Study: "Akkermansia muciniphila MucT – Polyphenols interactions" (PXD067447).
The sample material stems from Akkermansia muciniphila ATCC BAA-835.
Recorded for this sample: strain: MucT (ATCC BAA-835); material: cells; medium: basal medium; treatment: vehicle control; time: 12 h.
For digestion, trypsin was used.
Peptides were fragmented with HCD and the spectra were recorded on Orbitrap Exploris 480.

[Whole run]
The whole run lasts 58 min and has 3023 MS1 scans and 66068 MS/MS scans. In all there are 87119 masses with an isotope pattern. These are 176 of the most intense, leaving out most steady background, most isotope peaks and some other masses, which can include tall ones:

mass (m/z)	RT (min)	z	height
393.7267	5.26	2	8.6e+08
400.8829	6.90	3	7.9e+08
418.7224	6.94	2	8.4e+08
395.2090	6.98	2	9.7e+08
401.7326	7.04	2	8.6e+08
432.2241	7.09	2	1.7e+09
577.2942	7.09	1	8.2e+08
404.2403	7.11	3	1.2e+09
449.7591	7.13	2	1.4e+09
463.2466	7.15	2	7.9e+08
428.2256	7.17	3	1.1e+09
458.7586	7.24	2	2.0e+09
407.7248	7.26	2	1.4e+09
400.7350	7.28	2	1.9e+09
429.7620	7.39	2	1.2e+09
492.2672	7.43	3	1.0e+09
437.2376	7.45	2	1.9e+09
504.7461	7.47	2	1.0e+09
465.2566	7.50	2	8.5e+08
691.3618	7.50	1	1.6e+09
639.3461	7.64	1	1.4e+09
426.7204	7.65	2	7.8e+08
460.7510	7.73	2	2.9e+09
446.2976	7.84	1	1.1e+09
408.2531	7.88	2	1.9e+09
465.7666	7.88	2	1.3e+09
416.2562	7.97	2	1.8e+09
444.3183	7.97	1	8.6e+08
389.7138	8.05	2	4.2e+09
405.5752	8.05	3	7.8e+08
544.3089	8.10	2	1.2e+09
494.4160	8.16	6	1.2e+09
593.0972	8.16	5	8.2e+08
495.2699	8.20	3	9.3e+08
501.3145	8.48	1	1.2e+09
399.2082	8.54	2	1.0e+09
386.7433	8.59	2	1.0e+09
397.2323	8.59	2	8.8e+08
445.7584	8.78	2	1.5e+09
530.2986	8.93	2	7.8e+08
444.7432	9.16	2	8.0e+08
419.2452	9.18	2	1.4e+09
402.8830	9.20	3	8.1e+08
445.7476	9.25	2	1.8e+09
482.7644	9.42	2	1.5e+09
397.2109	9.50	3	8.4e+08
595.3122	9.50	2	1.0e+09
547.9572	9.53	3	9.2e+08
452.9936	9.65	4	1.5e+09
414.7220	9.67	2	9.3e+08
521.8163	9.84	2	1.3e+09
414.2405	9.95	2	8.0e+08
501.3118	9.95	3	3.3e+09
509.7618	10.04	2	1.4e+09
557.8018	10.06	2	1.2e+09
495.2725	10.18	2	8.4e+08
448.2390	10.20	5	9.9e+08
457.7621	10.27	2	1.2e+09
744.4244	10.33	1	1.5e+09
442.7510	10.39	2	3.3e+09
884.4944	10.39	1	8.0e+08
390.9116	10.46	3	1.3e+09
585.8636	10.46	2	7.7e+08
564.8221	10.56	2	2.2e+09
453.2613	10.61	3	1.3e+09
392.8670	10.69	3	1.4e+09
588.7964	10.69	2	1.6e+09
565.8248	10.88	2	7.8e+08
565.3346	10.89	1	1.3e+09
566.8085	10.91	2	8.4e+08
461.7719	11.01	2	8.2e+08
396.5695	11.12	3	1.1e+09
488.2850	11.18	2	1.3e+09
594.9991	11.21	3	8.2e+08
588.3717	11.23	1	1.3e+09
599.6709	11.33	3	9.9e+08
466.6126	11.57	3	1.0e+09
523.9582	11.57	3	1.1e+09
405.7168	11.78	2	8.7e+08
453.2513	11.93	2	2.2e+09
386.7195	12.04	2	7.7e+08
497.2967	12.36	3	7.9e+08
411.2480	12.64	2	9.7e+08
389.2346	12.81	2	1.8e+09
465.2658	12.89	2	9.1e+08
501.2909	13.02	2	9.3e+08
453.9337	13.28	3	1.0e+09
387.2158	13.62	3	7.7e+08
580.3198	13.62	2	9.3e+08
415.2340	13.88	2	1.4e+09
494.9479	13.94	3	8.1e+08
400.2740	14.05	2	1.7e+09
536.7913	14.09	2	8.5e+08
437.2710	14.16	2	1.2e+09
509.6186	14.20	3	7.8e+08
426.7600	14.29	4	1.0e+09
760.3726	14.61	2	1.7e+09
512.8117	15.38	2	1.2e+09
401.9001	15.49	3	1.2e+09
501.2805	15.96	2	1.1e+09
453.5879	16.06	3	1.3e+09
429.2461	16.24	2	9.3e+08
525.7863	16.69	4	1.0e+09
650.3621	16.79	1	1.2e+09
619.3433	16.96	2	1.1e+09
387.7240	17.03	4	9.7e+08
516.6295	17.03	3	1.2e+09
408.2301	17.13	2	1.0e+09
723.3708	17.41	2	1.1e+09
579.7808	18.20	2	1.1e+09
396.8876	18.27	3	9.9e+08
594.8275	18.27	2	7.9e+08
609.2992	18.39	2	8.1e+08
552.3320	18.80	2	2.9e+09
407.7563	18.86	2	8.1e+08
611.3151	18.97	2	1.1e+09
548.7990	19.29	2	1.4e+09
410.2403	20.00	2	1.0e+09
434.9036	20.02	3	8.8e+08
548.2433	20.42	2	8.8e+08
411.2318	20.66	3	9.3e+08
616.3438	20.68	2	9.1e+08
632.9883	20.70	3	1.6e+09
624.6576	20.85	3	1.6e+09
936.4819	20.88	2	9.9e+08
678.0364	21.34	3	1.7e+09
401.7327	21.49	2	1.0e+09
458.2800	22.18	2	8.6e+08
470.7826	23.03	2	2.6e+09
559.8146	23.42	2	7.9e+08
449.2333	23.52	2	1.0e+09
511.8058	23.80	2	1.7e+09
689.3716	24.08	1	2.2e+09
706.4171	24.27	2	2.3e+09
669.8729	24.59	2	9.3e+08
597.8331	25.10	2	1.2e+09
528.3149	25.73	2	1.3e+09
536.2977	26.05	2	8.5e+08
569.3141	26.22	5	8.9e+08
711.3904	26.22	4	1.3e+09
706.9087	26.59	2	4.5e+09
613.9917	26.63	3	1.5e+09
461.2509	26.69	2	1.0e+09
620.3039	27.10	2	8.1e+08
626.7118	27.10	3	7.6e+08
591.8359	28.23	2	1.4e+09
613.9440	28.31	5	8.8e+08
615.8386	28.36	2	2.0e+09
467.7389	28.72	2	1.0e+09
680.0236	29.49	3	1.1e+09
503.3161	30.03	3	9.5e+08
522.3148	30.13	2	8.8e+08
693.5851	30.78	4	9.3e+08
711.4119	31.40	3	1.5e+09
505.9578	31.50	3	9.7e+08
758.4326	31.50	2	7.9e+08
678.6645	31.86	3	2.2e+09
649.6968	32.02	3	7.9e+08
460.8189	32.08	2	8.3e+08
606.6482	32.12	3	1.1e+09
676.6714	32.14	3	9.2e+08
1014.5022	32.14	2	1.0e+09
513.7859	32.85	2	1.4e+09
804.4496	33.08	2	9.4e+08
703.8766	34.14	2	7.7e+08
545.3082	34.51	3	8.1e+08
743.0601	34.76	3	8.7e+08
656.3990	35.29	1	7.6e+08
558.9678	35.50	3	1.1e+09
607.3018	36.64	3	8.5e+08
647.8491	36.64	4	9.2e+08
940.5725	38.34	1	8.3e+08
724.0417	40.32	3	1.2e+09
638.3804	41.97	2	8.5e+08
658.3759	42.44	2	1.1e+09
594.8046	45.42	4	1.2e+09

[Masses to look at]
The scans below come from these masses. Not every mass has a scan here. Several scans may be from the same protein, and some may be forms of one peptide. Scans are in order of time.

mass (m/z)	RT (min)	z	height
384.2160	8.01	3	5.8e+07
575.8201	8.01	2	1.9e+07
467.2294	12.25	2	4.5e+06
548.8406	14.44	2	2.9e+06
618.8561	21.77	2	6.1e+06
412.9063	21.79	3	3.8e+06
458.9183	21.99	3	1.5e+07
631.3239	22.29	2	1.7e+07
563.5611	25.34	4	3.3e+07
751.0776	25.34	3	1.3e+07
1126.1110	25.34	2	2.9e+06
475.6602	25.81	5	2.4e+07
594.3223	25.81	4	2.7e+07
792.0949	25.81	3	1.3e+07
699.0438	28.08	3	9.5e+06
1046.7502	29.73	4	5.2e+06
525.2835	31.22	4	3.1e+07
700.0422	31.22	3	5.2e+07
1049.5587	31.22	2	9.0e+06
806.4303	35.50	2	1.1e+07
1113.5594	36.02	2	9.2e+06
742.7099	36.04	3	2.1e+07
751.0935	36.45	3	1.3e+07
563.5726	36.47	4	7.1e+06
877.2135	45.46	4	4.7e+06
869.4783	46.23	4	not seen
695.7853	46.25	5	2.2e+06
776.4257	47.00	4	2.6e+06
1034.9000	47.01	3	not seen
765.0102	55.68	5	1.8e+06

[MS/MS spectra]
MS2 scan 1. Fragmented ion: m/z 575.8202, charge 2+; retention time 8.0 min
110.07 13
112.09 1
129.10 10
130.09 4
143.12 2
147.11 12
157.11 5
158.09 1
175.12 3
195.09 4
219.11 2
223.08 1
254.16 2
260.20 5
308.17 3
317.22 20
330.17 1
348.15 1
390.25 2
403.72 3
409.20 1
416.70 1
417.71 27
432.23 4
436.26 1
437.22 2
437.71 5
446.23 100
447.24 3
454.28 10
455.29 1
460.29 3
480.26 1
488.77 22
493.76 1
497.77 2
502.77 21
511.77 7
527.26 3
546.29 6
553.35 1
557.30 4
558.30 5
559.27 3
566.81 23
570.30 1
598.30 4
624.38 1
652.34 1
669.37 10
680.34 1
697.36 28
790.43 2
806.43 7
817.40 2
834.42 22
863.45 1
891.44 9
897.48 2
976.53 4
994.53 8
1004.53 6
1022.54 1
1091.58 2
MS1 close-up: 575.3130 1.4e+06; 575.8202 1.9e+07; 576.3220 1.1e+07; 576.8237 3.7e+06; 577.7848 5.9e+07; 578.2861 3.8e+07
Call: RPGSEAVHGIK
Confidence in the match: confident
Assignments: 110.07 is imm(H), 112.09 is imm(R-17), 129.10 is y1-18, 130.09 is y1-17, 147.11 is y1, 195.09 is int(HG), 254.16 is b2, 260.20 is y2, 308.17 is int(AVH), 317.22 is y3, 409.20 is b8-17^2+, 417.71 is b8^2+, 436.26 is y4-18, 437.22 is b9-18^2+, 437.71 is b9-17^2+, 446.23 is b9^2+, 454.28 is y4, 493.76 is b10-18^2+, 497.77 is y10^2+, 502.77 is b10^2+, 527.26 is b5, 553.35 is y5, 566.81 is p-18^2+, 570.30 is a6, 598.30 is b6, 624.38 is y6, 669.37 is a7, 680.34 is b7-17, 697.36 is b7, 806.43 is a8, 817.40 is b8-17, 834.42 is b8, 863.45 is a9, 891.44 is b9, 897.48 is y9, 976.53 is a10, 994.53 is y10, 1004.53 is b10

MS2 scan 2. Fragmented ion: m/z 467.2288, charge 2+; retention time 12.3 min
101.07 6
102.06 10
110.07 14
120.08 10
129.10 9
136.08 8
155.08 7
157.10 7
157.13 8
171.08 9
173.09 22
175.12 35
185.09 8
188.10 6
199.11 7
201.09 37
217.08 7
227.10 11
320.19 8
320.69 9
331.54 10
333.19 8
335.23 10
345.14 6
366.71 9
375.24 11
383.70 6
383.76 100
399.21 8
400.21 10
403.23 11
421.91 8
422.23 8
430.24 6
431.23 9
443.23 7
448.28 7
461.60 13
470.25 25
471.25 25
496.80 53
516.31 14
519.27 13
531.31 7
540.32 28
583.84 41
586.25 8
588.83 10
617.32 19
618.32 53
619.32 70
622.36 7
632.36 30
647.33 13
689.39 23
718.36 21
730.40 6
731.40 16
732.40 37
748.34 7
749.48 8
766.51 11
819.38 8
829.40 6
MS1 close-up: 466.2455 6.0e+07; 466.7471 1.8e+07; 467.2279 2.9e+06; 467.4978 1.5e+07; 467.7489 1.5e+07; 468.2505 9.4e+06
Call: NTAQWGTR
Confidence in the match: fairly confident
Assignments: 101.07 is imm(Q), 175.12 is y1, 188.10 is a2, 333.19 is y3, 519.27 is y4, 647.33 is y5, 718.36 is y6
Further peaks fit a co-eluting peptide: AEIFASHR, charge 2, m/z 465.74; its peaks: 201.09 is b2, 399.21 is y3, 470.25 is y4, 617.32 is y5, 730.40 is y6

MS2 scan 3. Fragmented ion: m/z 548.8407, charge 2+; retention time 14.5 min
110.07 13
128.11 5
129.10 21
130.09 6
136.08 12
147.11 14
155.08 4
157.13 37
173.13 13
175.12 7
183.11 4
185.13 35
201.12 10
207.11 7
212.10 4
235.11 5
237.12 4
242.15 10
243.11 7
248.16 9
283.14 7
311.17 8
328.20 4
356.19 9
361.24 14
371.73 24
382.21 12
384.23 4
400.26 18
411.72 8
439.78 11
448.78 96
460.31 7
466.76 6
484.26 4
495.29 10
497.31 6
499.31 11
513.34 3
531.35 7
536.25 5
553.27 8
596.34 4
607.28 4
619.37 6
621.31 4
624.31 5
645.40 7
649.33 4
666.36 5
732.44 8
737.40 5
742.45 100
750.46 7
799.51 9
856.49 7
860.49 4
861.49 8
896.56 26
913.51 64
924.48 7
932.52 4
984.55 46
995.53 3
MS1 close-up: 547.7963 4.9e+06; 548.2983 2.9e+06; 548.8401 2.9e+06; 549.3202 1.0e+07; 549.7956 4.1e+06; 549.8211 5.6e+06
Call: VTPGTKIPGVK
Confidence in the match: confident
Assignments: 129.10 is y1-18, 130.09 is y1-17, 147.11 is y1, 173.13 is a2, 183.11 is b2-18, 201.12 is b2, 384.23 is int(PGTK), 400.26 is y4, 439.78 is y9-18^2+, 448.78 is y9^2+, 497.31 is int(PGTKI), 499.31 is y10^2+, 513.34 is y5, 799.51 is y8, 896.56 is y9
Further peaks fit a co-eluting peptide: IAGNPNAVITK, charge 2, m/z 549.32; its peaks: 185.13 is b2, 242.15 is b3, 248.16 is y2, 356.19 is b4, 361.24 is y3, 460.31 is y4, 531.35 is y5, 645.40 is y6, 737.40 is b8, 742.45 is y7, 856.49 is y8, 913.51 is y9, 984.55 is y10

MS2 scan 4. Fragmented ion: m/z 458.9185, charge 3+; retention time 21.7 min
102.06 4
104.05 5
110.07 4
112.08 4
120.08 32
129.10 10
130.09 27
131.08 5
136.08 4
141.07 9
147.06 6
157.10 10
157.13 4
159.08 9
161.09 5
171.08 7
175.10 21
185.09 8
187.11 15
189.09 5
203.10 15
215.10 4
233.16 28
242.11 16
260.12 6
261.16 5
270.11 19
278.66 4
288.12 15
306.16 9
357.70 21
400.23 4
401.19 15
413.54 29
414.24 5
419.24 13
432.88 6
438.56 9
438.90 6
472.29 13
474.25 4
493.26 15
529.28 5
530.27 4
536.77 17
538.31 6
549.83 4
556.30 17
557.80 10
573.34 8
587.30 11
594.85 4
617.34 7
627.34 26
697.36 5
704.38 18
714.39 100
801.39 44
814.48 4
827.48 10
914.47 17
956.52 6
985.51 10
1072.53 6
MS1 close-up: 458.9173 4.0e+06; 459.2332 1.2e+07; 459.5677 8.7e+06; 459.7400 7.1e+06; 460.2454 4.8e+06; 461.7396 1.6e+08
Call: not identified

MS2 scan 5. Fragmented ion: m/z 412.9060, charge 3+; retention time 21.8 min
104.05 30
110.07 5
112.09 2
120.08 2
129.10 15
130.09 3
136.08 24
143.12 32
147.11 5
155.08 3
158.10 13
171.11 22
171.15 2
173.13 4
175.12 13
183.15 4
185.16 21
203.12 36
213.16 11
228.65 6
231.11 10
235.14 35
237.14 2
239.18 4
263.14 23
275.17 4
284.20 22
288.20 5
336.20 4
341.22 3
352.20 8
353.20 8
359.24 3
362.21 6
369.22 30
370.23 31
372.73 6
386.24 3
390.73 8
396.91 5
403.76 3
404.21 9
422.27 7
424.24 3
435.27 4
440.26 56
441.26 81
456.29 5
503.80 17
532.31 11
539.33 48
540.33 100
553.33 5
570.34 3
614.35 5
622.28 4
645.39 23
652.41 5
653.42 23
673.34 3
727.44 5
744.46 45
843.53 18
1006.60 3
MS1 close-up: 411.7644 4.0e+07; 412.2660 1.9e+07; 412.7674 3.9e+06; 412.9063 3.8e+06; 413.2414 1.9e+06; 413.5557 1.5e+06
Call: MVYVVLKEGAK
Confidence in the match: confident
Assignments: 104.05 is imm(M), 129.10 is y1-18, 130.09 is y1-17, 136.08 is imm(Y), 147.11 is y1, 203.12 is a2, 231.11 is b2, 275.17 is y3, 336.20 is y9^3+, 362.21 is int(VYV), 372.73 is y7^2+, 404.21 is y4, 422.27 is y8^2+, 503.80 is y9^2+, 532.31 is y5, 553.33 is y10^2+, 645.39 is y6, 727.44 is y7-17, 744.46 is y7, 843.53 is y8, 1006.60 is y9
Further peaks fit a co-eluting peptide: GLIVAPPR, charge 2, m/z 411.76; its peaks: 171.11 is b2, 175.12 is y1, 284.20 is b3, 369.22 is y3, 440.26 is y4, 539.33 is y5, 652.41 is y6

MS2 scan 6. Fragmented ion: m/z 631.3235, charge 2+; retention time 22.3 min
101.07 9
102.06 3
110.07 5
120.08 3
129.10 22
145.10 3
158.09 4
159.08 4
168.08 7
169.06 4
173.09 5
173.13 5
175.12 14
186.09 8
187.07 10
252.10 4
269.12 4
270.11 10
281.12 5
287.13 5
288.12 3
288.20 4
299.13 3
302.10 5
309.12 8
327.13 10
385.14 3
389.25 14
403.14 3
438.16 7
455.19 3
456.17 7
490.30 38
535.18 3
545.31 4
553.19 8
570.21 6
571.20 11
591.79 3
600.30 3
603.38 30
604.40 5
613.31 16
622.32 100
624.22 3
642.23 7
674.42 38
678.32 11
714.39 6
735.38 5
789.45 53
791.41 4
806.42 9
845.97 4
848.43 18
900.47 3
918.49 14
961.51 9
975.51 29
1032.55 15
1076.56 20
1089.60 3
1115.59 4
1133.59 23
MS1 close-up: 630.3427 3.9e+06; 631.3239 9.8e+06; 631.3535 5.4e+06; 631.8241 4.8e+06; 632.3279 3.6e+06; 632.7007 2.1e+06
Call: QGTGEDALTTLR
Confidence in the match: confident
Assignments: 101.07 is a1, 102.06 is imm(E), 158.09 is a2, 159.08 is int(GT), 168.08 is b2-18, 169.06 is b2-17, 175.12 is y1, 186.09 is b2, 187.07 is int(GE), 269.12 is b3-18, 270.11 is b3-17, 287.13 is b3, 288.12 is int(TGE), 288.20 is y2, 302.10 is int(GED), 327.13 is b4-17, 389.25 is y3, 403.14 is int(TGED), 455.19 is b5-18, 456.17 is b5-17, 490.30 is y4, 570.21 is b6-18, 571.20 is b6-17, 603.38 is y5, 622.32 is p-18^2+, 642.23 is b7-17, 674.42 is y6, 789.45 is y7, 900.47 is y8-18, 918.49 is y8, 975.51 is y9, 1076.56 is y10, 1133.59 is y11

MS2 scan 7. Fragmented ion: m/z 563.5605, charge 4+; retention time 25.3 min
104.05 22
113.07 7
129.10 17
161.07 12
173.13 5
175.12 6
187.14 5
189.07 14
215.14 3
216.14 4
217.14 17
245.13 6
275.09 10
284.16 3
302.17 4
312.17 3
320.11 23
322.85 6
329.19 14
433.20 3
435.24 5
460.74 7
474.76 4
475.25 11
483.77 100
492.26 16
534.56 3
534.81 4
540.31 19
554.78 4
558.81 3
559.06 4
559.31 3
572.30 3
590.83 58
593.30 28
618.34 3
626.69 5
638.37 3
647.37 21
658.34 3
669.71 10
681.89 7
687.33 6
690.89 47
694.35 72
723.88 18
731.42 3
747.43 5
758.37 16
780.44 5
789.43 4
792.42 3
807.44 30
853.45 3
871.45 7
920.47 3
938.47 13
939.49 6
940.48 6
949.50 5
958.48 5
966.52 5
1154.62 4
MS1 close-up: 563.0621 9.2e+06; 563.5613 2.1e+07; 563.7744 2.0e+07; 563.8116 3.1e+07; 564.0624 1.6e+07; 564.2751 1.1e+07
Call: SKEGVADALSLTIPTGSGVHRR
Confidence in the match: confident
Assignments: 175.12 is y1, 187.14 is int(LT-28), 215.14 is int(LT), 216.14 is b2, 284.16 is int(SLT-18), 302.17 is int(SLT), 322.85 is y9^3+, 435.24 is y8^2+, 474.76 is y9-18^2+, 475.25 is y9-17^2+, 483.77 is y9^2+, 540.31 is y10^2+, 559.06 is p-18^4+, 559.31 is p-17^4+, 572.30 is b6, 590.83 is y11^2+, 638.37 is y12-18^2+, 647.37 is y12^2+, 681.89 is y13-18^2+, 687.33 is b7, 690.89 is y13^2+, 747.43 is y14^2+, 758.37 is b8, 853.45 is b9-18, 871.45 is b9, 940.48 is b10-18, 949.50 is y9-17, 958.48 is b10, 966.52 is y9
Further peaks fit a co-eluting peptide: GMMLTTYPGR, charge 2, m/z 563.77; its peaks: 189.07 is b2, 320.11 is b3, 329.19 is y3, 433.20 is b4, 492.26 is y4, 593.30 is y5, 694.35 is y6, 807.44 is y7, 938.47 is y8

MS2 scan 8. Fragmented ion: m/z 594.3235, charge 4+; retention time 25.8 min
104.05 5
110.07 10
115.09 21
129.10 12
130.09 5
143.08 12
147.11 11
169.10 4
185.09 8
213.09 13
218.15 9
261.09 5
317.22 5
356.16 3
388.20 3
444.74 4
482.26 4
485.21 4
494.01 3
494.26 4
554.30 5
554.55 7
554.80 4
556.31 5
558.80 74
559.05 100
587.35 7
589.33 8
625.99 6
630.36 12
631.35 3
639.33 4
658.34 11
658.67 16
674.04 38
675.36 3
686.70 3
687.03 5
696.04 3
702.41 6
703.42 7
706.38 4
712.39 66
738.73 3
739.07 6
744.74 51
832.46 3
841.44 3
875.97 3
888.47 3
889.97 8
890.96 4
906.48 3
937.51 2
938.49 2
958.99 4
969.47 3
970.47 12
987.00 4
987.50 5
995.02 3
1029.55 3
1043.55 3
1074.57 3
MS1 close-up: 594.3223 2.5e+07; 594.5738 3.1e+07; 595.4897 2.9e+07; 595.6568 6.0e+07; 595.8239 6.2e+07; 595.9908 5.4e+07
Call: AAPDMELAGIVRRPGSEAVHGIK
Confidence in the match: fairly confident
Assignments: 104.05 is imm(M), 110.07 is imm(H), 115.09 is a2, 129.10 is y1-18, 130.09 is y1-17, 143.08 is b2, 147.11 is y1, 317.22 is y3, 558.80 is y21^4+, 559.05 is y21^4+ isotope, 587.35 is y17^3+, 630.36 is y18^3+, 674.04 is y19^3+, 712.39 is y20^3+, 744.74 is y21^3+, 969.47 is b10

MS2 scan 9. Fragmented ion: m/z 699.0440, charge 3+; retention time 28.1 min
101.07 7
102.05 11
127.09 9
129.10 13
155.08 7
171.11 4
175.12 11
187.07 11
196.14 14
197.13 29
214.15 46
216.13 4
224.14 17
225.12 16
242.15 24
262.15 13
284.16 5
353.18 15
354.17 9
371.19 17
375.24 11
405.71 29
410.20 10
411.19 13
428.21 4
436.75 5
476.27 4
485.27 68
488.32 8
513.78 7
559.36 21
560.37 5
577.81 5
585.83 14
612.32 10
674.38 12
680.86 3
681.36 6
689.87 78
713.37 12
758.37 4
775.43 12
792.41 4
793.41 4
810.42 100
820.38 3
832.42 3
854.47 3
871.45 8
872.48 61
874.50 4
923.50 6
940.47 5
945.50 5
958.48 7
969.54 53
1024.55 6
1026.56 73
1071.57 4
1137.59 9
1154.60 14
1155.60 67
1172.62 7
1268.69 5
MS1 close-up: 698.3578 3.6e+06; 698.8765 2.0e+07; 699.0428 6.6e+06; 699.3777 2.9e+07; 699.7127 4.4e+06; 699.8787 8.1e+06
Against scan 7, this peptide measures about 156.10 Da lighter. Recurring here: scan 7's b2, b8, b9, b10 and y1. Moved by the same mass, divided by the ion's charge: scan 7's y9 to 810.42 (y8 here), y9^2+ to 405.71 (y8^2+ here).
Call: SKEGVADALSLTIPTGSGVHR
Confidence in the match: confident
Assignments: 102.05 is imm(E), 175.12 is y1, 216.13 is b2, 405.71 is y8^2+, 577.81 is b12-18^2+, 612.32 is y6, 713.37 is y7, 758.37 is b8, 792.41 is y8-18, 810.42 is y8, 871.45 is b9, 923.50 is y9, 940.47 is b10-18, 958.48 is b10, 1024.55 is y10, 1071.57 is b11, 1154.60 is b12-18, 1172.62 is b12
Further peaks fit a co-eluting peptide: QLEGPPTDALLSR, charge 2, m/z 698.88; its peaks: 242.15 is b2, 262.15 is y2, 371.19 is b3, 375.24 is y3, 428.21 is b4, 488.32 is y4, 559.36 is y5, 674.38 is y6, 775.43 is y7, 872.48 is y8, 969.54 is y9, 1026.56 is y10, 1155.60 is y11, 1268.69 is y12

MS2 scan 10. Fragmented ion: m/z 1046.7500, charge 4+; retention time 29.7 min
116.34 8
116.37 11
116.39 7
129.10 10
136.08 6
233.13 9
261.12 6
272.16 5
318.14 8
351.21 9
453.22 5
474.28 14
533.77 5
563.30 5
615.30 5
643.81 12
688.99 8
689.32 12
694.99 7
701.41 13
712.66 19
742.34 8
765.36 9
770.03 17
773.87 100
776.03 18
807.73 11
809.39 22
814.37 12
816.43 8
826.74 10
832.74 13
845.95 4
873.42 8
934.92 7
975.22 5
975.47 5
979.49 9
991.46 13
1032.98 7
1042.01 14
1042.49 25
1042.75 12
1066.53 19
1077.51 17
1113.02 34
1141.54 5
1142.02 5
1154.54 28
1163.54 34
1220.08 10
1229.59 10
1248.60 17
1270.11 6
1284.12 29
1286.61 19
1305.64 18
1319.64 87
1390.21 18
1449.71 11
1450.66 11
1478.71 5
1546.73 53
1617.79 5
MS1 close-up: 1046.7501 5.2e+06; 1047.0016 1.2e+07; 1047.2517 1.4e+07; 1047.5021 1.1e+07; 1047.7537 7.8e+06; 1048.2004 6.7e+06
Call: GTEPARSDSFSYNGRNELTAATLGAAPYGYSYDNIGNRK
Confidence in the match: fairly confident
Assignments: 129.10 is y1-18, 136.08 is imm(Y), 233.13 is int(PY-28), 261.12 is int(PY), 272.16 is int(TLG), 318.14 is int(PYG), 351.21 is y6^2+, 474.28 is y4, 533.77 is y9^2+, 615.30 is y10^2+, 643.81 is y11^2+, 694.99 is b19^3+, 701.41 is y6, 742.34 is b21^3+, 765.36 is y13-17^2+, 773.87 is y13^2+, 776.03 is b22^3+, 809.39 is y14^2+, 814.37 is b8, 816.43 is y7, 832.74 is b24^3+, 873.42 is y16^2+, 934.92 is b17^2+, 979.49 is y8, 991.46 is b18^2+, 1032.98 is b19-18^2+, 1042.49 is p-17^4+, 1042.75 is p-17^4+ isotope, 1066.53 is y9, 1077.51 is b20^2+, 1113.02 is b21^2+, 1154.54 is b22-18^2+, 1163.54 is b22^2+, 1220.08 is b23^2+, 1229.59 is y10, 1248.60 is b24^2+, 1284.12 is b25^2+, 1286.61 is y11, 1319.64 is b26^2+, 1449.71 is b28^2+, 1546.73 is y13, 1617.79 is y14

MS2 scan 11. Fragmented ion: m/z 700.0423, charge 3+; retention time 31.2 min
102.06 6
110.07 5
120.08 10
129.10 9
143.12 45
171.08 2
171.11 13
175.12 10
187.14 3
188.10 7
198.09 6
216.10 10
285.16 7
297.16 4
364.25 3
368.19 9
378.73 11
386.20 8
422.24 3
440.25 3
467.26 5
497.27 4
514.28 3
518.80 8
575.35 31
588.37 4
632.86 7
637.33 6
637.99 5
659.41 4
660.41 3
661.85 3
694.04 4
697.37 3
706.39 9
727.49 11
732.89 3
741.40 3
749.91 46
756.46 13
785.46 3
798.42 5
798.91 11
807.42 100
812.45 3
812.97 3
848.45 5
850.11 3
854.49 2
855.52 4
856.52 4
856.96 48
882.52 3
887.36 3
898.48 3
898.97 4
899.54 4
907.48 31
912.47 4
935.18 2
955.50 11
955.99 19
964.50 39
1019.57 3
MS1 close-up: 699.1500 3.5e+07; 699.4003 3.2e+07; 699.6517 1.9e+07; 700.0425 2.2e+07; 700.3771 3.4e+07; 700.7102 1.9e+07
Call: GINTVDSFDIHGDIVALRR
Confidence in the match: confident
Assignments: 110.07 is imm(H), 120.08 is imm(F), 143.12 is a2, 171.11 is b2, 175.12 is y1, 188.10 is int(NT-28), 198.09 is int(NT-18), 216.10 is int(NT), 285.16 is b3, 364.25 is y6^2+, 368.19 is b4-18, 386.20 is b4, 467.26 is b5-18, 518.80 is y9^2+, 575.35 is y10^2+, 632.86 is y11^2+, 694.04 is p-18^3+, 706.39 is y12^2+, 727.49 is y6, 741.40 is y13-17^2+, 749.91 is y13^2+, 798.42 is y14-18^2+, 798.91 is y14-17^2+, 807.42 is y14^2+, 856.96 is y15^2+, 882.52 is y8-17, 898.48 is y16-18^2+, 898.97 is y16-17^2+, 899.54 is y8, 907.48 is y16^2+, 955.50 is y17-18^2+, 955.99 is y17-17^2+, 964.50 is y17^2+, 1019.57 is y9-17

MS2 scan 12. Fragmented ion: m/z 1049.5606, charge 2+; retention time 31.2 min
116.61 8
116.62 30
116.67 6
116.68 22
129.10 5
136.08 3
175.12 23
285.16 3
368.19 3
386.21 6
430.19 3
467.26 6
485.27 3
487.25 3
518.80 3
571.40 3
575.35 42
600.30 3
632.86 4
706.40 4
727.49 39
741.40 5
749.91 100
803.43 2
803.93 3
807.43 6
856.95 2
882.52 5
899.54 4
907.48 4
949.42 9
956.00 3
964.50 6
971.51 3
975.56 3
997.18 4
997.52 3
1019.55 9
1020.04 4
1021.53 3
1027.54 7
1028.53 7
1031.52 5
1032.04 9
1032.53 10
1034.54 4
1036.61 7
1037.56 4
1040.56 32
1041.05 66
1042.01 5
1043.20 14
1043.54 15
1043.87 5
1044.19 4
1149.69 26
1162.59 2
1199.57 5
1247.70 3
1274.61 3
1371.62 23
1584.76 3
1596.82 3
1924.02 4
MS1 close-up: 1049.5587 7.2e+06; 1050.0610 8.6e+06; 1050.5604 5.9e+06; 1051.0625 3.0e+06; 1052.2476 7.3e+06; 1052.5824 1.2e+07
Same neutral mass as scan 11, in a different charge state and at about the same time. The peaks in common include that scan's y10^2+, y11^2+, y12^2+, y13^2+, y14^2+, y15^2+, y16^2+ and y17^2+.
Call: GINTVDSFDIHGDIVALRR
Confidence in the match: confident
Assignments: 175.12 is y1, 285.16 is b3, 368.19 is b4-18, 386.21 is b4, 430.19 is int(NTVD), 467.26 is b5-18, 485.27 is b5, 518.80 is y9^2+, 575.35 is y10^2+, 600.30 is b6, 632.86 is y11^2+, 706.40 is y12^2+, 727.49 is y6, 741.40 is y13-17^2+, 749.91 is y13^2+, 807.43 is y14^2+, 856.95 is y15^2+, 882.52 is y8-17, 899.54 is y8, 907.48 is y16^2+, 949.42 is b9, 956.00 is y17-17^2+, 964.50 is y17^2+, 1036.61 is y9, 1040.56 is p-18^2+, 1041.05 is p-17^2+, 1149.69 is y10, 1199.57 is b11, 1247.70 is y11-17, 1371.62 is b13, 1596.82 is y14-17

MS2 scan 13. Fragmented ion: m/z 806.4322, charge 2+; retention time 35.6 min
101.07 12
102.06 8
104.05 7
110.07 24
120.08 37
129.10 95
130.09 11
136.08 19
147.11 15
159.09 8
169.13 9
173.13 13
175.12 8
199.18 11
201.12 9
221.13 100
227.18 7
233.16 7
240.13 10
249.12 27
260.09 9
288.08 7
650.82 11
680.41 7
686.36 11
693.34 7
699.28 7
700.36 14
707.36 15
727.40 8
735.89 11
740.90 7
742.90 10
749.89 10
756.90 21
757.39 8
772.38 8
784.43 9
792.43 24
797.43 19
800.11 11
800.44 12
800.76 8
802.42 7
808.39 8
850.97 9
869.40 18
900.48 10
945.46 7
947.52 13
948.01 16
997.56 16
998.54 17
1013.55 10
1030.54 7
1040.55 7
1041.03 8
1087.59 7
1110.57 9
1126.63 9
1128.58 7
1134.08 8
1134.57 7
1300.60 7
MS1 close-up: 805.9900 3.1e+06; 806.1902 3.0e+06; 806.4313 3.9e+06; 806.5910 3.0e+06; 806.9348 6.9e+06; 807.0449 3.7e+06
Call: unidentified

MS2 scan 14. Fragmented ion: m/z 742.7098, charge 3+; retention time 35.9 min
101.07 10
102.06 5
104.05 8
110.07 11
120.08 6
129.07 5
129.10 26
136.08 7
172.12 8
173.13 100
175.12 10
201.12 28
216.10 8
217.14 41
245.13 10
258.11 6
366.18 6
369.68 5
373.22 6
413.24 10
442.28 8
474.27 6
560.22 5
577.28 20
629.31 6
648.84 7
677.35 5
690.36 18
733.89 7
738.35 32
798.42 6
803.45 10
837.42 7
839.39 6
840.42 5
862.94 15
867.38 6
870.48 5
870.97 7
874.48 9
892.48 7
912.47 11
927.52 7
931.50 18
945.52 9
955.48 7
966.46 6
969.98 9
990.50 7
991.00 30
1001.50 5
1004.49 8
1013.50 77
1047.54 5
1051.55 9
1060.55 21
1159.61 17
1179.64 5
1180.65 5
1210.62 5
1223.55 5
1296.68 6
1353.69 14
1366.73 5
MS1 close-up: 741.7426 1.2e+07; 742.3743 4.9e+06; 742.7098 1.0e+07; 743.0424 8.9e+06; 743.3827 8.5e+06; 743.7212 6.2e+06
Call: TVSDVEELGHVDAALLCTPTR
Confidence in the match: confident
Assignments: 102.06 is imm(E), 110.07 is imm(H), 173.13 is a2, 175.12 is y1, 201.12 is b2, 258.11 is int(DAA), 373.22 is y3, 474.27 is y4, 577.28 is y5, 648.84 is y12^2+, 677.35 is y13^2+, 690.36 is y6, 733.89 is y14^2+, 798.42 is y15^2+, 803.45 is y7, 862.94 is y16^2+, 874.48 is y8, 912.47 is y17^2+, 927.52 is y9-18, 945.52 is y9, 969.98 is y18^2+, 1004.49 is y19-18^2+, 1013.50 is y19^2+, 1060.55 is y10, 1159.61 is y11, 1296.68 is y12, 1353.69 is y13
Further peaks fit a co-eluting peptide: MIAADEDIWKTLVPEEAHR, charge 3, m/z 742.04; its peaks: 245.13 is b2, 738.35 is y6, 837.42 is y7, 1051.55 is y9, 1179.64 is y10

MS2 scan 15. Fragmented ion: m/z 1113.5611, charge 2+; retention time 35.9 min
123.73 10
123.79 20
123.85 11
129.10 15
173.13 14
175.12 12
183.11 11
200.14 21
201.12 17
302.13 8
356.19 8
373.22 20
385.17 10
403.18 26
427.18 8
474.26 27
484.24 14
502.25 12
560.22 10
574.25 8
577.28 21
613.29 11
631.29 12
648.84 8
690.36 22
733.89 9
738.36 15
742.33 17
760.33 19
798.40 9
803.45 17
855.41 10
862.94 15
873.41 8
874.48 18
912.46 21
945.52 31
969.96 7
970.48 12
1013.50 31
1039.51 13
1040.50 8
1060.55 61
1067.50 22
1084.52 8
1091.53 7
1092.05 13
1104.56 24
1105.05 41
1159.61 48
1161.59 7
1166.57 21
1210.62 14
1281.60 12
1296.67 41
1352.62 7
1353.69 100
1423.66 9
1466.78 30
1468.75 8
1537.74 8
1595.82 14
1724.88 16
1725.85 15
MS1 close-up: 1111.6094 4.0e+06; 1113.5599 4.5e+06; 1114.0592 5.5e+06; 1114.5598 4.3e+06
Same neutral mass as scan 14, at another charge and at about the same time. Shared peaks include scan 14's y12, y12^2+, y13, y14^2+, y15^2+, y16^2+, y17^2+ and y19^2+.
Call: TVSDVEELGHVDAALLCTPTR
Confidence in the match: confident
Assignments: 173.13 is a2, 175.12 is y1, 183.11 is b2-18, 201.12 is b2, 302.13 is int(VSD), 356.19 is y3-17, 373.22 is y3, 385.17 is b4-18, 403.18 is b4, 474.26 is y4, 484.24 is b5-18, 502.25 is b5, 577.28 is y5, 613.29 is b6-18, 631.29 is b6, 648.84 is y12^2+, 690.36 is y6, 733.89 is y14^2+, 742.33 is b7-18, 760.33 is b7, 798.40 is y15^2+, 803.45 is y7, 855.41 is b8-18, 862.94 is y16^2+, 873.41 is b8, 874.48 is y8, 912.46 is y17^2+, 945.52 is y9, 1013.50 is y19^2+, 1039.51 is a10, 1060.55 is y10, 1067.50 is b10, 1104.56 is p-18^2+, 1105.05 is p-17^2+, 1159.61 is y11, 1166.57 is b11, 1281.60 is b12, 1296.67 is y12, 1352.62 is b13, 1353.69 is y13, 1423.66 is b14, 1466.78 is y14, 1595.82 is y15, 1724.88 is y16

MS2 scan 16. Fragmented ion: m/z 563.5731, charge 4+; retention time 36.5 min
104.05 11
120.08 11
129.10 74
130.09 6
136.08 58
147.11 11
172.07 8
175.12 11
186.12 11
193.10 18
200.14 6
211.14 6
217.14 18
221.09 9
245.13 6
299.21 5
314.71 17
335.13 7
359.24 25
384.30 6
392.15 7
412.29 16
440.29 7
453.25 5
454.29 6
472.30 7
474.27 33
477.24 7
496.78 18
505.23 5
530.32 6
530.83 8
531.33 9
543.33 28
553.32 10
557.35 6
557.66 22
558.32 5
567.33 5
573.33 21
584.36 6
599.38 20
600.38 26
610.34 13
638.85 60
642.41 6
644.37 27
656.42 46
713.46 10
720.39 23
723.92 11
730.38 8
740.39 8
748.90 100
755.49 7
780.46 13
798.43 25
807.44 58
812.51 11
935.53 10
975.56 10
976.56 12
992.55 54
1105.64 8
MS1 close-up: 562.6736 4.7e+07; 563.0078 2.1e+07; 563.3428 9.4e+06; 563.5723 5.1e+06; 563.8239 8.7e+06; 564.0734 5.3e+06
Call: MIKVAIVGYGNIGKYAVDALR
Confidence in the match: confident
Assignments: 104.05 is imm(M), 136.08 is imm(Y), 172.07 is int(GN), 175.12 is y1, 186.12 is int(GK), 193.10 is int(GY-28), 217.14 is a2, 221.09 is int(GY), 245.13 is b2, 299.21 is int(KVA), 335.13 is int(YGN), 359.24 is y3, 392.15 is int(GYGN), 412.29 is int(IKVA), 454.29 is b4-18, 472.30 is b4, 474.27 is y4, 496.78 is y9^2+, 543.33 is b5, 553.32 is y10^2+, 573.33 is y5, 610.34 is y11^2+, 638.85 is y12^2+, 644.37 is y6, 656.42 is b6, 720.39 is y13^2+, 740.39 is y14-17^2+, 748.90 is y14^2+, 755.49 is b7, 798.43 is y15^2+, 807.44 is y7, 812.51 is b8, 935.53 is y8, 975.56 is b9, 976.56 is b9 isotope, 992.55 is y9, 1105.64 is y10

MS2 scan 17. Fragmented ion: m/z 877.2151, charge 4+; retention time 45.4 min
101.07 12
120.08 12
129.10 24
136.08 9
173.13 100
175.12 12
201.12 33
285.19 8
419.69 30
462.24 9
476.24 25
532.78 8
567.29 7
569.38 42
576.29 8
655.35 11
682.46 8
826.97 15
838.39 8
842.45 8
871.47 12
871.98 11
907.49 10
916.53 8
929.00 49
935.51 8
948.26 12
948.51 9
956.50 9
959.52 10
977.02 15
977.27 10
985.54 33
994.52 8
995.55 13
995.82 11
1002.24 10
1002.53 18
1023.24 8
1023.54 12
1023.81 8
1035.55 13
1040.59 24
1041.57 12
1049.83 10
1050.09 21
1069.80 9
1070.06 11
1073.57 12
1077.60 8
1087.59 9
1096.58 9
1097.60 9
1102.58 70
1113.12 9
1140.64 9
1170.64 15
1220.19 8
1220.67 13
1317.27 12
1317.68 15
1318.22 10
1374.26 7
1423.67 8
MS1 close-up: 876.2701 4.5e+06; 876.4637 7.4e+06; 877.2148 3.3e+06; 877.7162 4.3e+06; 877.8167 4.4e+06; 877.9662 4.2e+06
Against scan 15, the neutral mass is about 1279.72 Da heavier. Shared peaks include that scan's b2, b14 and y1.
Call: TVSDVEELGHVDAALLCTPTRSVEETALPLLAR
Confidence in the match: fairly confident
Assignments: 173.13 is a2, 175.12 is y1, 201.12 is b2, 285.19 is y5^2+, 569.38 is y5, 682.46 is y6, 826.97 is y15^2+, 929.00 is y17^2+, 977.02 is y18-17^2+, 985.54 is y18^2+, 1073.57 is y30^3+, 1077.60 is y20^2+, 1102.58 is y31^3+, 1113.12 is y21^2+, 1170.64 is y22^2+, 1220.19 is y23^2+, 1423.67 is b14

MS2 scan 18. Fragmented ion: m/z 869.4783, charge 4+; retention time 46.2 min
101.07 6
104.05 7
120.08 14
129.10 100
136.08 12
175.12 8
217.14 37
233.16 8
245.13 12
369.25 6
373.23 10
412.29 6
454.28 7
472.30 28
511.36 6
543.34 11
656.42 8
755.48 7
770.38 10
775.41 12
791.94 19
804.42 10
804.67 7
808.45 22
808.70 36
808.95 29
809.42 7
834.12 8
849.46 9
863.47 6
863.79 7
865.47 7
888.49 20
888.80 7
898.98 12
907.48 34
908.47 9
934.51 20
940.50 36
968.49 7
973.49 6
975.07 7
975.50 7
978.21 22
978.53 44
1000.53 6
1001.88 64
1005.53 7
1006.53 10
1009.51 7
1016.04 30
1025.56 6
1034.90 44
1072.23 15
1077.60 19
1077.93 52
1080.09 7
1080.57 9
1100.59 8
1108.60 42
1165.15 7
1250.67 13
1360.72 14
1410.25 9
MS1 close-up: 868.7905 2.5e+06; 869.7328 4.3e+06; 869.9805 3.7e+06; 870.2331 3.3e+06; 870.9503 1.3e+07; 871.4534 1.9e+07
Relative to scan 16, the neutral mass is about 1223.62 Da heavier. Recurring here: scan 16's b2, b4, b5, b6, b7 and y1. Shifted by that mass, divided by the ion's charge: that scan's y9^2+ to 1108.60 (y21^2+ here), y10^2+ to 1165.15 (y22^2+ here), y12^2+ to 1250.67 (y24^2+ here), y14^2+ to 1360.72 (y26^2+ here), y15^2+ to 1410.25 (y27^2+ here).
Call: MIKVAIVGYGNIGKYAVDALRAAPDMELAGIVR
Confidence in the match: confident
Assignments: 104.05 is imm(M), 136.08 is imm(Y), 175.12 is y1, 217.14 is a2, 245.13 is b2, 373.23 is b3, 412.29 is int(IKVA), 454.28 is b4-18, 472.30 is b4, 543.34 is b5, 656.42 is b6, 755.48 is b7, 791.94 is y15^2+, 808.45 is y31^4+, 808.70 is y31^4+ isotope, 808.95 is y31^4+ 2nd isotope, 834.12 is y24^3+, 849.46 is y16^2+, 888.49 is y8, 898.98 is y17^2+, 907.48 is y26^3+, 934.51 is y18^2+, 940.50 is y27^3+, 978.21 is y28^3+, 1001.88 is y29^3+, 1016.04 is y19^2+, 1034.90 is y30^3+, 1077.60 is y31^3+, 1077.93 is y31^3+ isotope, 1080.09 is y20^2+, 1100.59 is y10, 1108.60 is y21^2+, 1165.15 is y22^2+, 1250.67 is y24^2+, 1360.72 is y26^2+, 1410.25 is y27^2+

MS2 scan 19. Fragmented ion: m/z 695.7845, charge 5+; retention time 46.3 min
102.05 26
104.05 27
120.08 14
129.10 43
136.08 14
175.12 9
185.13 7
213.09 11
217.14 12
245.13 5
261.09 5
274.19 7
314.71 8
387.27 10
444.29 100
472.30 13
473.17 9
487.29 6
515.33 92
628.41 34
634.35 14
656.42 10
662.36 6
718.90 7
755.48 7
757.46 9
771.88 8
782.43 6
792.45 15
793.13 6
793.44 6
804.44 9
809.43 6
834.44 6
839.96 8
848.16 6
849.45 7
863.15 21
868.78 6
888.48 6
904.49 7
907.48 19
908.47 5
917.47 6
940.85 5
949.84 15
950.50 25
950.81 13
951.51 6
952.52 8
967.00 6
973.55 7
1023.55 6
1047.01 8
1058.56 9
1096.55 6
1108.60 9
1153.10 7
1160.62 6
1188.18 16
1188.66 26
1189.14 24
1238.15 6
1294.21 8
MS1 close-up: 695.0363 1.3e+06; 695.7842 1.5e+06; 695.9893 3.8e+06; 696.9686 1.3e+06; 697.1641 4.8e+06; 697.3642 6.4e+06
The same neutral mass as scan 18, at another charge and at about the same time. The peaks in common include scan 18's b2, b4, b6, b7, y1, y16^2+, y21^2+ and y26^3+.
Call: MIKVAIVGYGNIGKYAVDALRAAPDMELAGIVR
Confidence in the match: confident
Assignments: 102.05 is imm(E), 104.05 is imm(M), 136.08 is imm(Y), 175.12 is y1, 185.13 is int(AI), 213.09 is int(PD), 217.14 is a2, 245.13 is b2, 261.09 is int(ME), 274.19 is y2, 314.71 is y6^2+, 387.27 is y3, 444.29 is y4, 472.30 is b4, 473.17 is int(PDME), 515.33 is y5, 628.41 is y6, 656.42 is b6, 755.48 is b7, 757.46 is y7, 792.45 is b23^3+, 839.96 is b16^2+, 849.45 is y16^2+, 863.15 is b25^3+, 907.48 is y26^3+, 949.84 is b27^3+, 1108.60 is y21^2+, 1188.18 is b23^2+, 1294.21 is b25^2+

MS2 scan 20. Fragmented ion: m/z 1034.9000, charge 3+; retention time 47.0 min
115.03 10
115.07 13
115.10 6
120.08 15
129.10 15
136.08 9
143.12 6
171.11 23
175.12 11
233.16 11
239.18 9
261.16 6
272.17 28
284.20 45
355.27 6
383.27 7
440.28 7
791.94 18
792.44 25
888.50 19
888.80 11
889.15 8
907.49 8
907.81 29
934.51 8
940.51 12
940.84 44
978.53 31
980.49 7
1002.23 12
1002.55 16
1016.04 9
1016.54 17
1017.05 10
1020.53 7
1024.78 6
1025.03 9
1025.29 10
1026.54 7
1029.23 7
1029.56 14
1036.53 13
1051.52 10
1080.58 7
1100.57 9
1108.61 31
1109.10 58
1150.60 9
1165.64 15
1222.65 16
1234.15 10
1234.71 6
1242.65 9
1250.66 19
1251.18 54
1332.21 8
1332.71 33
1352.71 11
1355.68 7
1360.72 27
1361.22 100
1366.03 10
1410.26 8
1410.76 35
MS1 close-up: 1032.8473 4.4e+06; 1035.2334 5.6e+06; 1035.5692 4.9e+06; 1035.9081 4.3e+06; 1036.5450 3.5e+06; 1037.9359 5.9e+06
Against scan 18, this peptide measures about 372.21 Da lighter. The peaks in common include that scan's y10, y15^2+, y18^2+, y19^2+, y21^2+, y24^2+, y26^2+ and y27^2+. Shifted by that mass: that scan's b7 to 383.27 (b4 here).
Call: VAIVGYGNIGKYAVDALRAAPDMELAGIVR
Confidence in the match: fairly confident
Assignments: 136.08 is imm(Y), 143.12 is a2, 171.11 is b2, 175.12 is y1, 284.20 is b3, 355.27 is a4, 383.27 is b4, 440.28 is b5, 791.94 is y15^2+, 792.44 is y15^2+ isotope, 888.50 is y8, 934.51 is y18^2+, 1016.04 is y19^2+, 1016.54 is y19^2+ isotope, 1029.23 is p-17^3+, 1029.56 is p-17^3+ isotope, 1100.57 is y10, 1108.61 is y21^2+, 1242.65 is y12, 1250.66 is y24^2+, 1332.21 is y25^2+, 1360.72 is y26^2+, 1410.26 is y27^2+

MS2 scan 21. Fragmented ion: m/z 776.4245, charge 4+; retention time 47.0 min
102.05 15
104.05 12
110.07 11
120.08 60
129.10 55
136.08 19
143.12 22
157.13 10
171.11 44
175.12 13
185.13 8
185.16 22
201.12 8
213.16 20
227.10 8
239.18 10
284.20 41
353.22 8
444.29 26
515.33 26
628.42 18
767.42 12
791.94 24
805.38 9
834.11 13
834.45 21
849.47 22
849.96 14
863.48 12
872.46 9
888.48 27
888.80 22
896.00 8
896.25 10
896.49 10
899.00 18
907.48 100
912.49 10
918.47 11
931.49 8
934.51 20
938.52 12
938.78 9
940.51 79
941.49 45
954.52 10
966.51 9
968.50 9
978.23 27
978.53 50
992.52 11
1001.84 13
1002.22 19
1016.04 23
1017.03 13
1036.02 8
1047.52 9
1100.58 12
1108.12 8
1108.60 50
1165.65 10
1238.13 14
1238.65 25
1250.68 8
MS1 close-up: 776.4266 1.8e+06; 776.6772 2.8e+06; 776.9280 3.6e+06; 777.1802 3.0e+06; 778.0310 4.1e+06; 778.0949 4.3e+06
Same neutral mass as scan 20, in a different charge state and at about the same time. The peaks in common include that scan's b3, y1, y10, y15^2+, y18^2+, y19^2+, y21^2+ and y24^2+.
Call: VAIVGYGNIGKYAVDALRAAPDMELAGIVR
Confidence in the match: confident
Assignments: 102.05 is imm(E), 104.05 is imm(M), 136.08 is imm(Y), 143.12 is a2, 157.13 is int(AI-28), 171.11 is b2, 175.12 is y1, 185.13 is int(AI), 185.16 is int(IV-28), 213.16 is int(IV), 284.20 is b3, 444.29 is y4, 515.33 is y5, 628.42 is y6, 791.94 is y15^2+, 834.11 is y24^3+, 834.45 is y24^3+ isotope, 849.47 is y16^2+, 899.00 is y17^2+, 907.48 is y26^3+, 934.51 is y18^2+, 940.51 is y27^3+, 1016.04 is y19^2+, 1100.58 is y10, 1108.12 is b22^2+, 1108.60 is y21^2+, 1238.13 is b24^2+, 1250.68 is y24^2+

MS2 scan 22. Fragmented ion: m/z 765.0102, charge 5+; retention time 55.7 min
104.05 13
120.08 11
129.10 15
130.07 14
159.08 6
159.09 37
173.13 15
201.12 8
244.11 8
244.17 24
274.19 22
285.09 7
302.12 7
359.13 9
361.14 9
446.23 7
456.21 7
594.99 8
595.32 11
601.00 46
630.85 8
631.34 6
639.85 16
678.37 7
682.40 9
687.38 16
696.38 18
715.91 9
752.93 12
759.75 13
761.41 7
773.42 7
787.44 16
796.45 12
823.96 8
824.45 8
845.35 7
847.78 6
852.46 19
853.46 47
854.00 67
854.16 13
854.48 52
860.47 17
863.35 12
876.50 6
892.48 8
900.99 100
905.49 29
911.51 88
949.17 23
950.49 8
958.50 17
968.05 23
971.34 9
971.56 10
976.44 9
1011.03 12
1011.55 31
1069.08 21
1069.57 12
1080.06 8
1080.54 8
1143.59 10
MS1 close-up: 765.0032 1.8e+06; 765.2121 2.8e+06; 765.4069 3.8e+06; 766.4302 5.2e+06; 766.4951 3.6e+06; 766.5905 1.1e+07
Call: SLGAQAIKHDAVSIISAGWDPGTDSVIRTLMLAMAPK
Confidence in the match: fairly confident
Assignments: 104.05 is imm(M), 129.10 is y1-18, 159.08 is int(SA), 159.09 is imm(W), 173.13 is a2, 201.12 is b2, 244.11 is int(GW), 244.17 is y2, 302.12 is int(WD), 359.13 is int(GWD), 361.14 is int(GTDS), 601.00 is y17^3+, 630.85 is b13-18^2+, 631.34 is b13-17^2+, 639.85 is b13^2+, 687.38 is b14-18^2+, 696.38 is b14^2+, 715.91 is y13^2+, 752.93 is b15^2+, 761.41 is y7, 773.42 is y14^2+, 787.44 is b16-18^2+, 796.45 is b16^2+, 823.96 is y15^2+, 852.46 is y16^2+, 860.47 is b18^2+, 892.48 is y17-17^2+, 900.99 is y17^2+, 958.50 is y18^2+, 1011.03 is b20^2+, 1080.06 is y20^2+

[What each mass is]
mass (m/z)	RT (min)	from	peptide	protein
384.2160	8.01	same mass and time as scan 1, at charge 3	RPGSEAVHGIK	Meso-diaminopimelate D-dehydrogenase (B2UPE1)
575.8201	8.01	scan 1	RPGSEAVHGIK	Meso-diaminopimelate D-dehydrogenase (B2UPE1)
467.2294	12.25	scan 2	NTAQWGTR	YD repeat protein (B2UPT2)
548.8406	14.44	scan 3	VTPGTKIPGVK	YD repeat protein (B2UPT2)
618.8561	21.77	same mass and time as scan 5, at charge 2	MVYVVLKEGAK	Meso-diaminopimelate D-dehydrogenase (B2UPE1)
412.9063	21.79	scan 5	MVYVVLKEGAK	Meso-diaminopimelate D-dehydrogenase (B2UPE1)
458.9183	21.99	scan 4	unlabelled	-
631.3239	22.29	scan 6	QGTGEDALTTLR	YD repeat protein (B2UPT2)
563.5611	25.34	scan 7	SKEGVADALSLTIPTGSGVHRR	Meso-diaminopimelate D-dehydrogenase (B2UPE1)
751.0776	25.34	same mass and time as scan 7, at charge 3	SKEGVADALSLTIPTGSGVHRR	Meso-diaminopimelate D-dehydrogenase (B2UPE1)
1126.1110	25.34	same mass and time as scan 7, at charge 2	SKEGVADALSLTIPTGSGVHRR	Meso-diaminopimelate D-dehydrogenase (B2UPE1)
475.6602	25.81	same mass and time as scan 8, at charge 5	AAPDMELAGIVRRPGSEAVHGIK	Meso-diaminopimelate D-dehydrogenase (B2UPE1)
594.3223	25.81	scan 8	AAPDMELAGIVRRPGSEAVHGIK	Meso-diaminopimelate D-dehydrogenase (B2UPE1)
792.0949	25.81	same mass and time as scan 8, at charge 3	AAPDMELAGIVRRPGSEAVHGIK	Meso-diaminopimelate D-dehydrogenase (B2UPE1)
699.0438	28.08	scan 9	SKEGVADALSLTIPTGSGVHR	Meso-diaminopimelate D-dehydrogenase (B2UPE1)
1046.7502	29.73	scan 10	GTEPARSDSFSYNGRNELTAATLGAAPYGYSYDNIGNRK	YD repeat protein (B2UPT2)
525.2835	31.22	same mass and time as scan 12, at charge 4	GINTVDSFDIHGDIVALRR	Meso-diaminopimelate D-dehydrogenase (B2UPE1)
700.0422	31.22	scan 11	GINTVDSFDIHGDIVALRR	Meso-diaminopimelate D-dehydrogenase (B2UPE1)
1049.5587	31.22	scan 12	GINTVDSFDIHGDIVALRR	Meso-diaminopimelate D-dehydrogenase (B2UPE1)
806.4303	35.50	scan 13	unlabelled	-
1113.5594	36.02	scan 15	TVSDVEELGHVDAALLCTPTR	Meso-diaminopimelate D-dehydrogenase (B2UPE1)
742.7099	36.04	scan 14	TVSDVEELGHVDAALLCTPTR	Meso-diaminopimelate D-dehydrogenase (B2UPE1)
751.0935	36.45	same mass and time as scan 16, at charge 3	MIKVAIVGYGNIGKYAVDALR	Meso-diaminopimelate D-dehydrogenase (B2UPE1)
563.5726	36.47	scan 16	MIKVAIVGYGNIGKYAVDALR	Meso-diaminopimelate D-dehydrogenase (B2UPE1)
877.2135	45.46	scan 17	TVSDVEELGHVDAALLCTPTRSVEETALPLLAR	Meso-diaminopimelate D-dehydrogenase (B2UPE1)
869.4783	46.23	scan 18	MIKVAIVGYGNIGKYAVDALRAAPDMELAGIVR	Meso-diaminopimelate D-dehydrogenase (B2UPE1)
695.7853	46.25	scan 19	MIKVAIVGYGNIGKYAVDALRAAPDMELAGIVR	Meso-diaminopimelate D-dehydrogenase (B2UPE1)
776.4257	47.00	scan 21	VAIVGYGNIGKYAVDALRAAPDMELAGIVR	Meso-diaminopimelate D-dehydrogenase (B2UPE1)
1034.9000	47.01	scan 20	VAIVGYGNIGKYAVDALRAAPDMELAGIVR	Meso-diaminopimelate D-dehydrogenase (B2UPE1)
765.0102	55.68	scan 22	SLGAQAIKHDAVSIISAGWDPGTDSVIRTLMLAMAPK	Meso-diaminopimelate D-dehydrogenase (B2UPE1)

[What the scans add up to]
- Scans 1, 5, 7, 8, 9, 11, 12, 14, 15, 16, 17, 18, 19, 20, 21 and 22: 12 peptides of Meso-diaminopimelate D-dehydrogenase (Amuc_0581, B2UPE1). These scans cover residues 1-133 and 154-186 of its 293 residues.
- Scans 2, 3, 6 and 10: 4 peptides of YD repeat protein (Amuc_2152, B2UPT2). These scans cover residues 467-478, 1184-1191, 1456-1494 and 1817-1827 of its 1912 residues.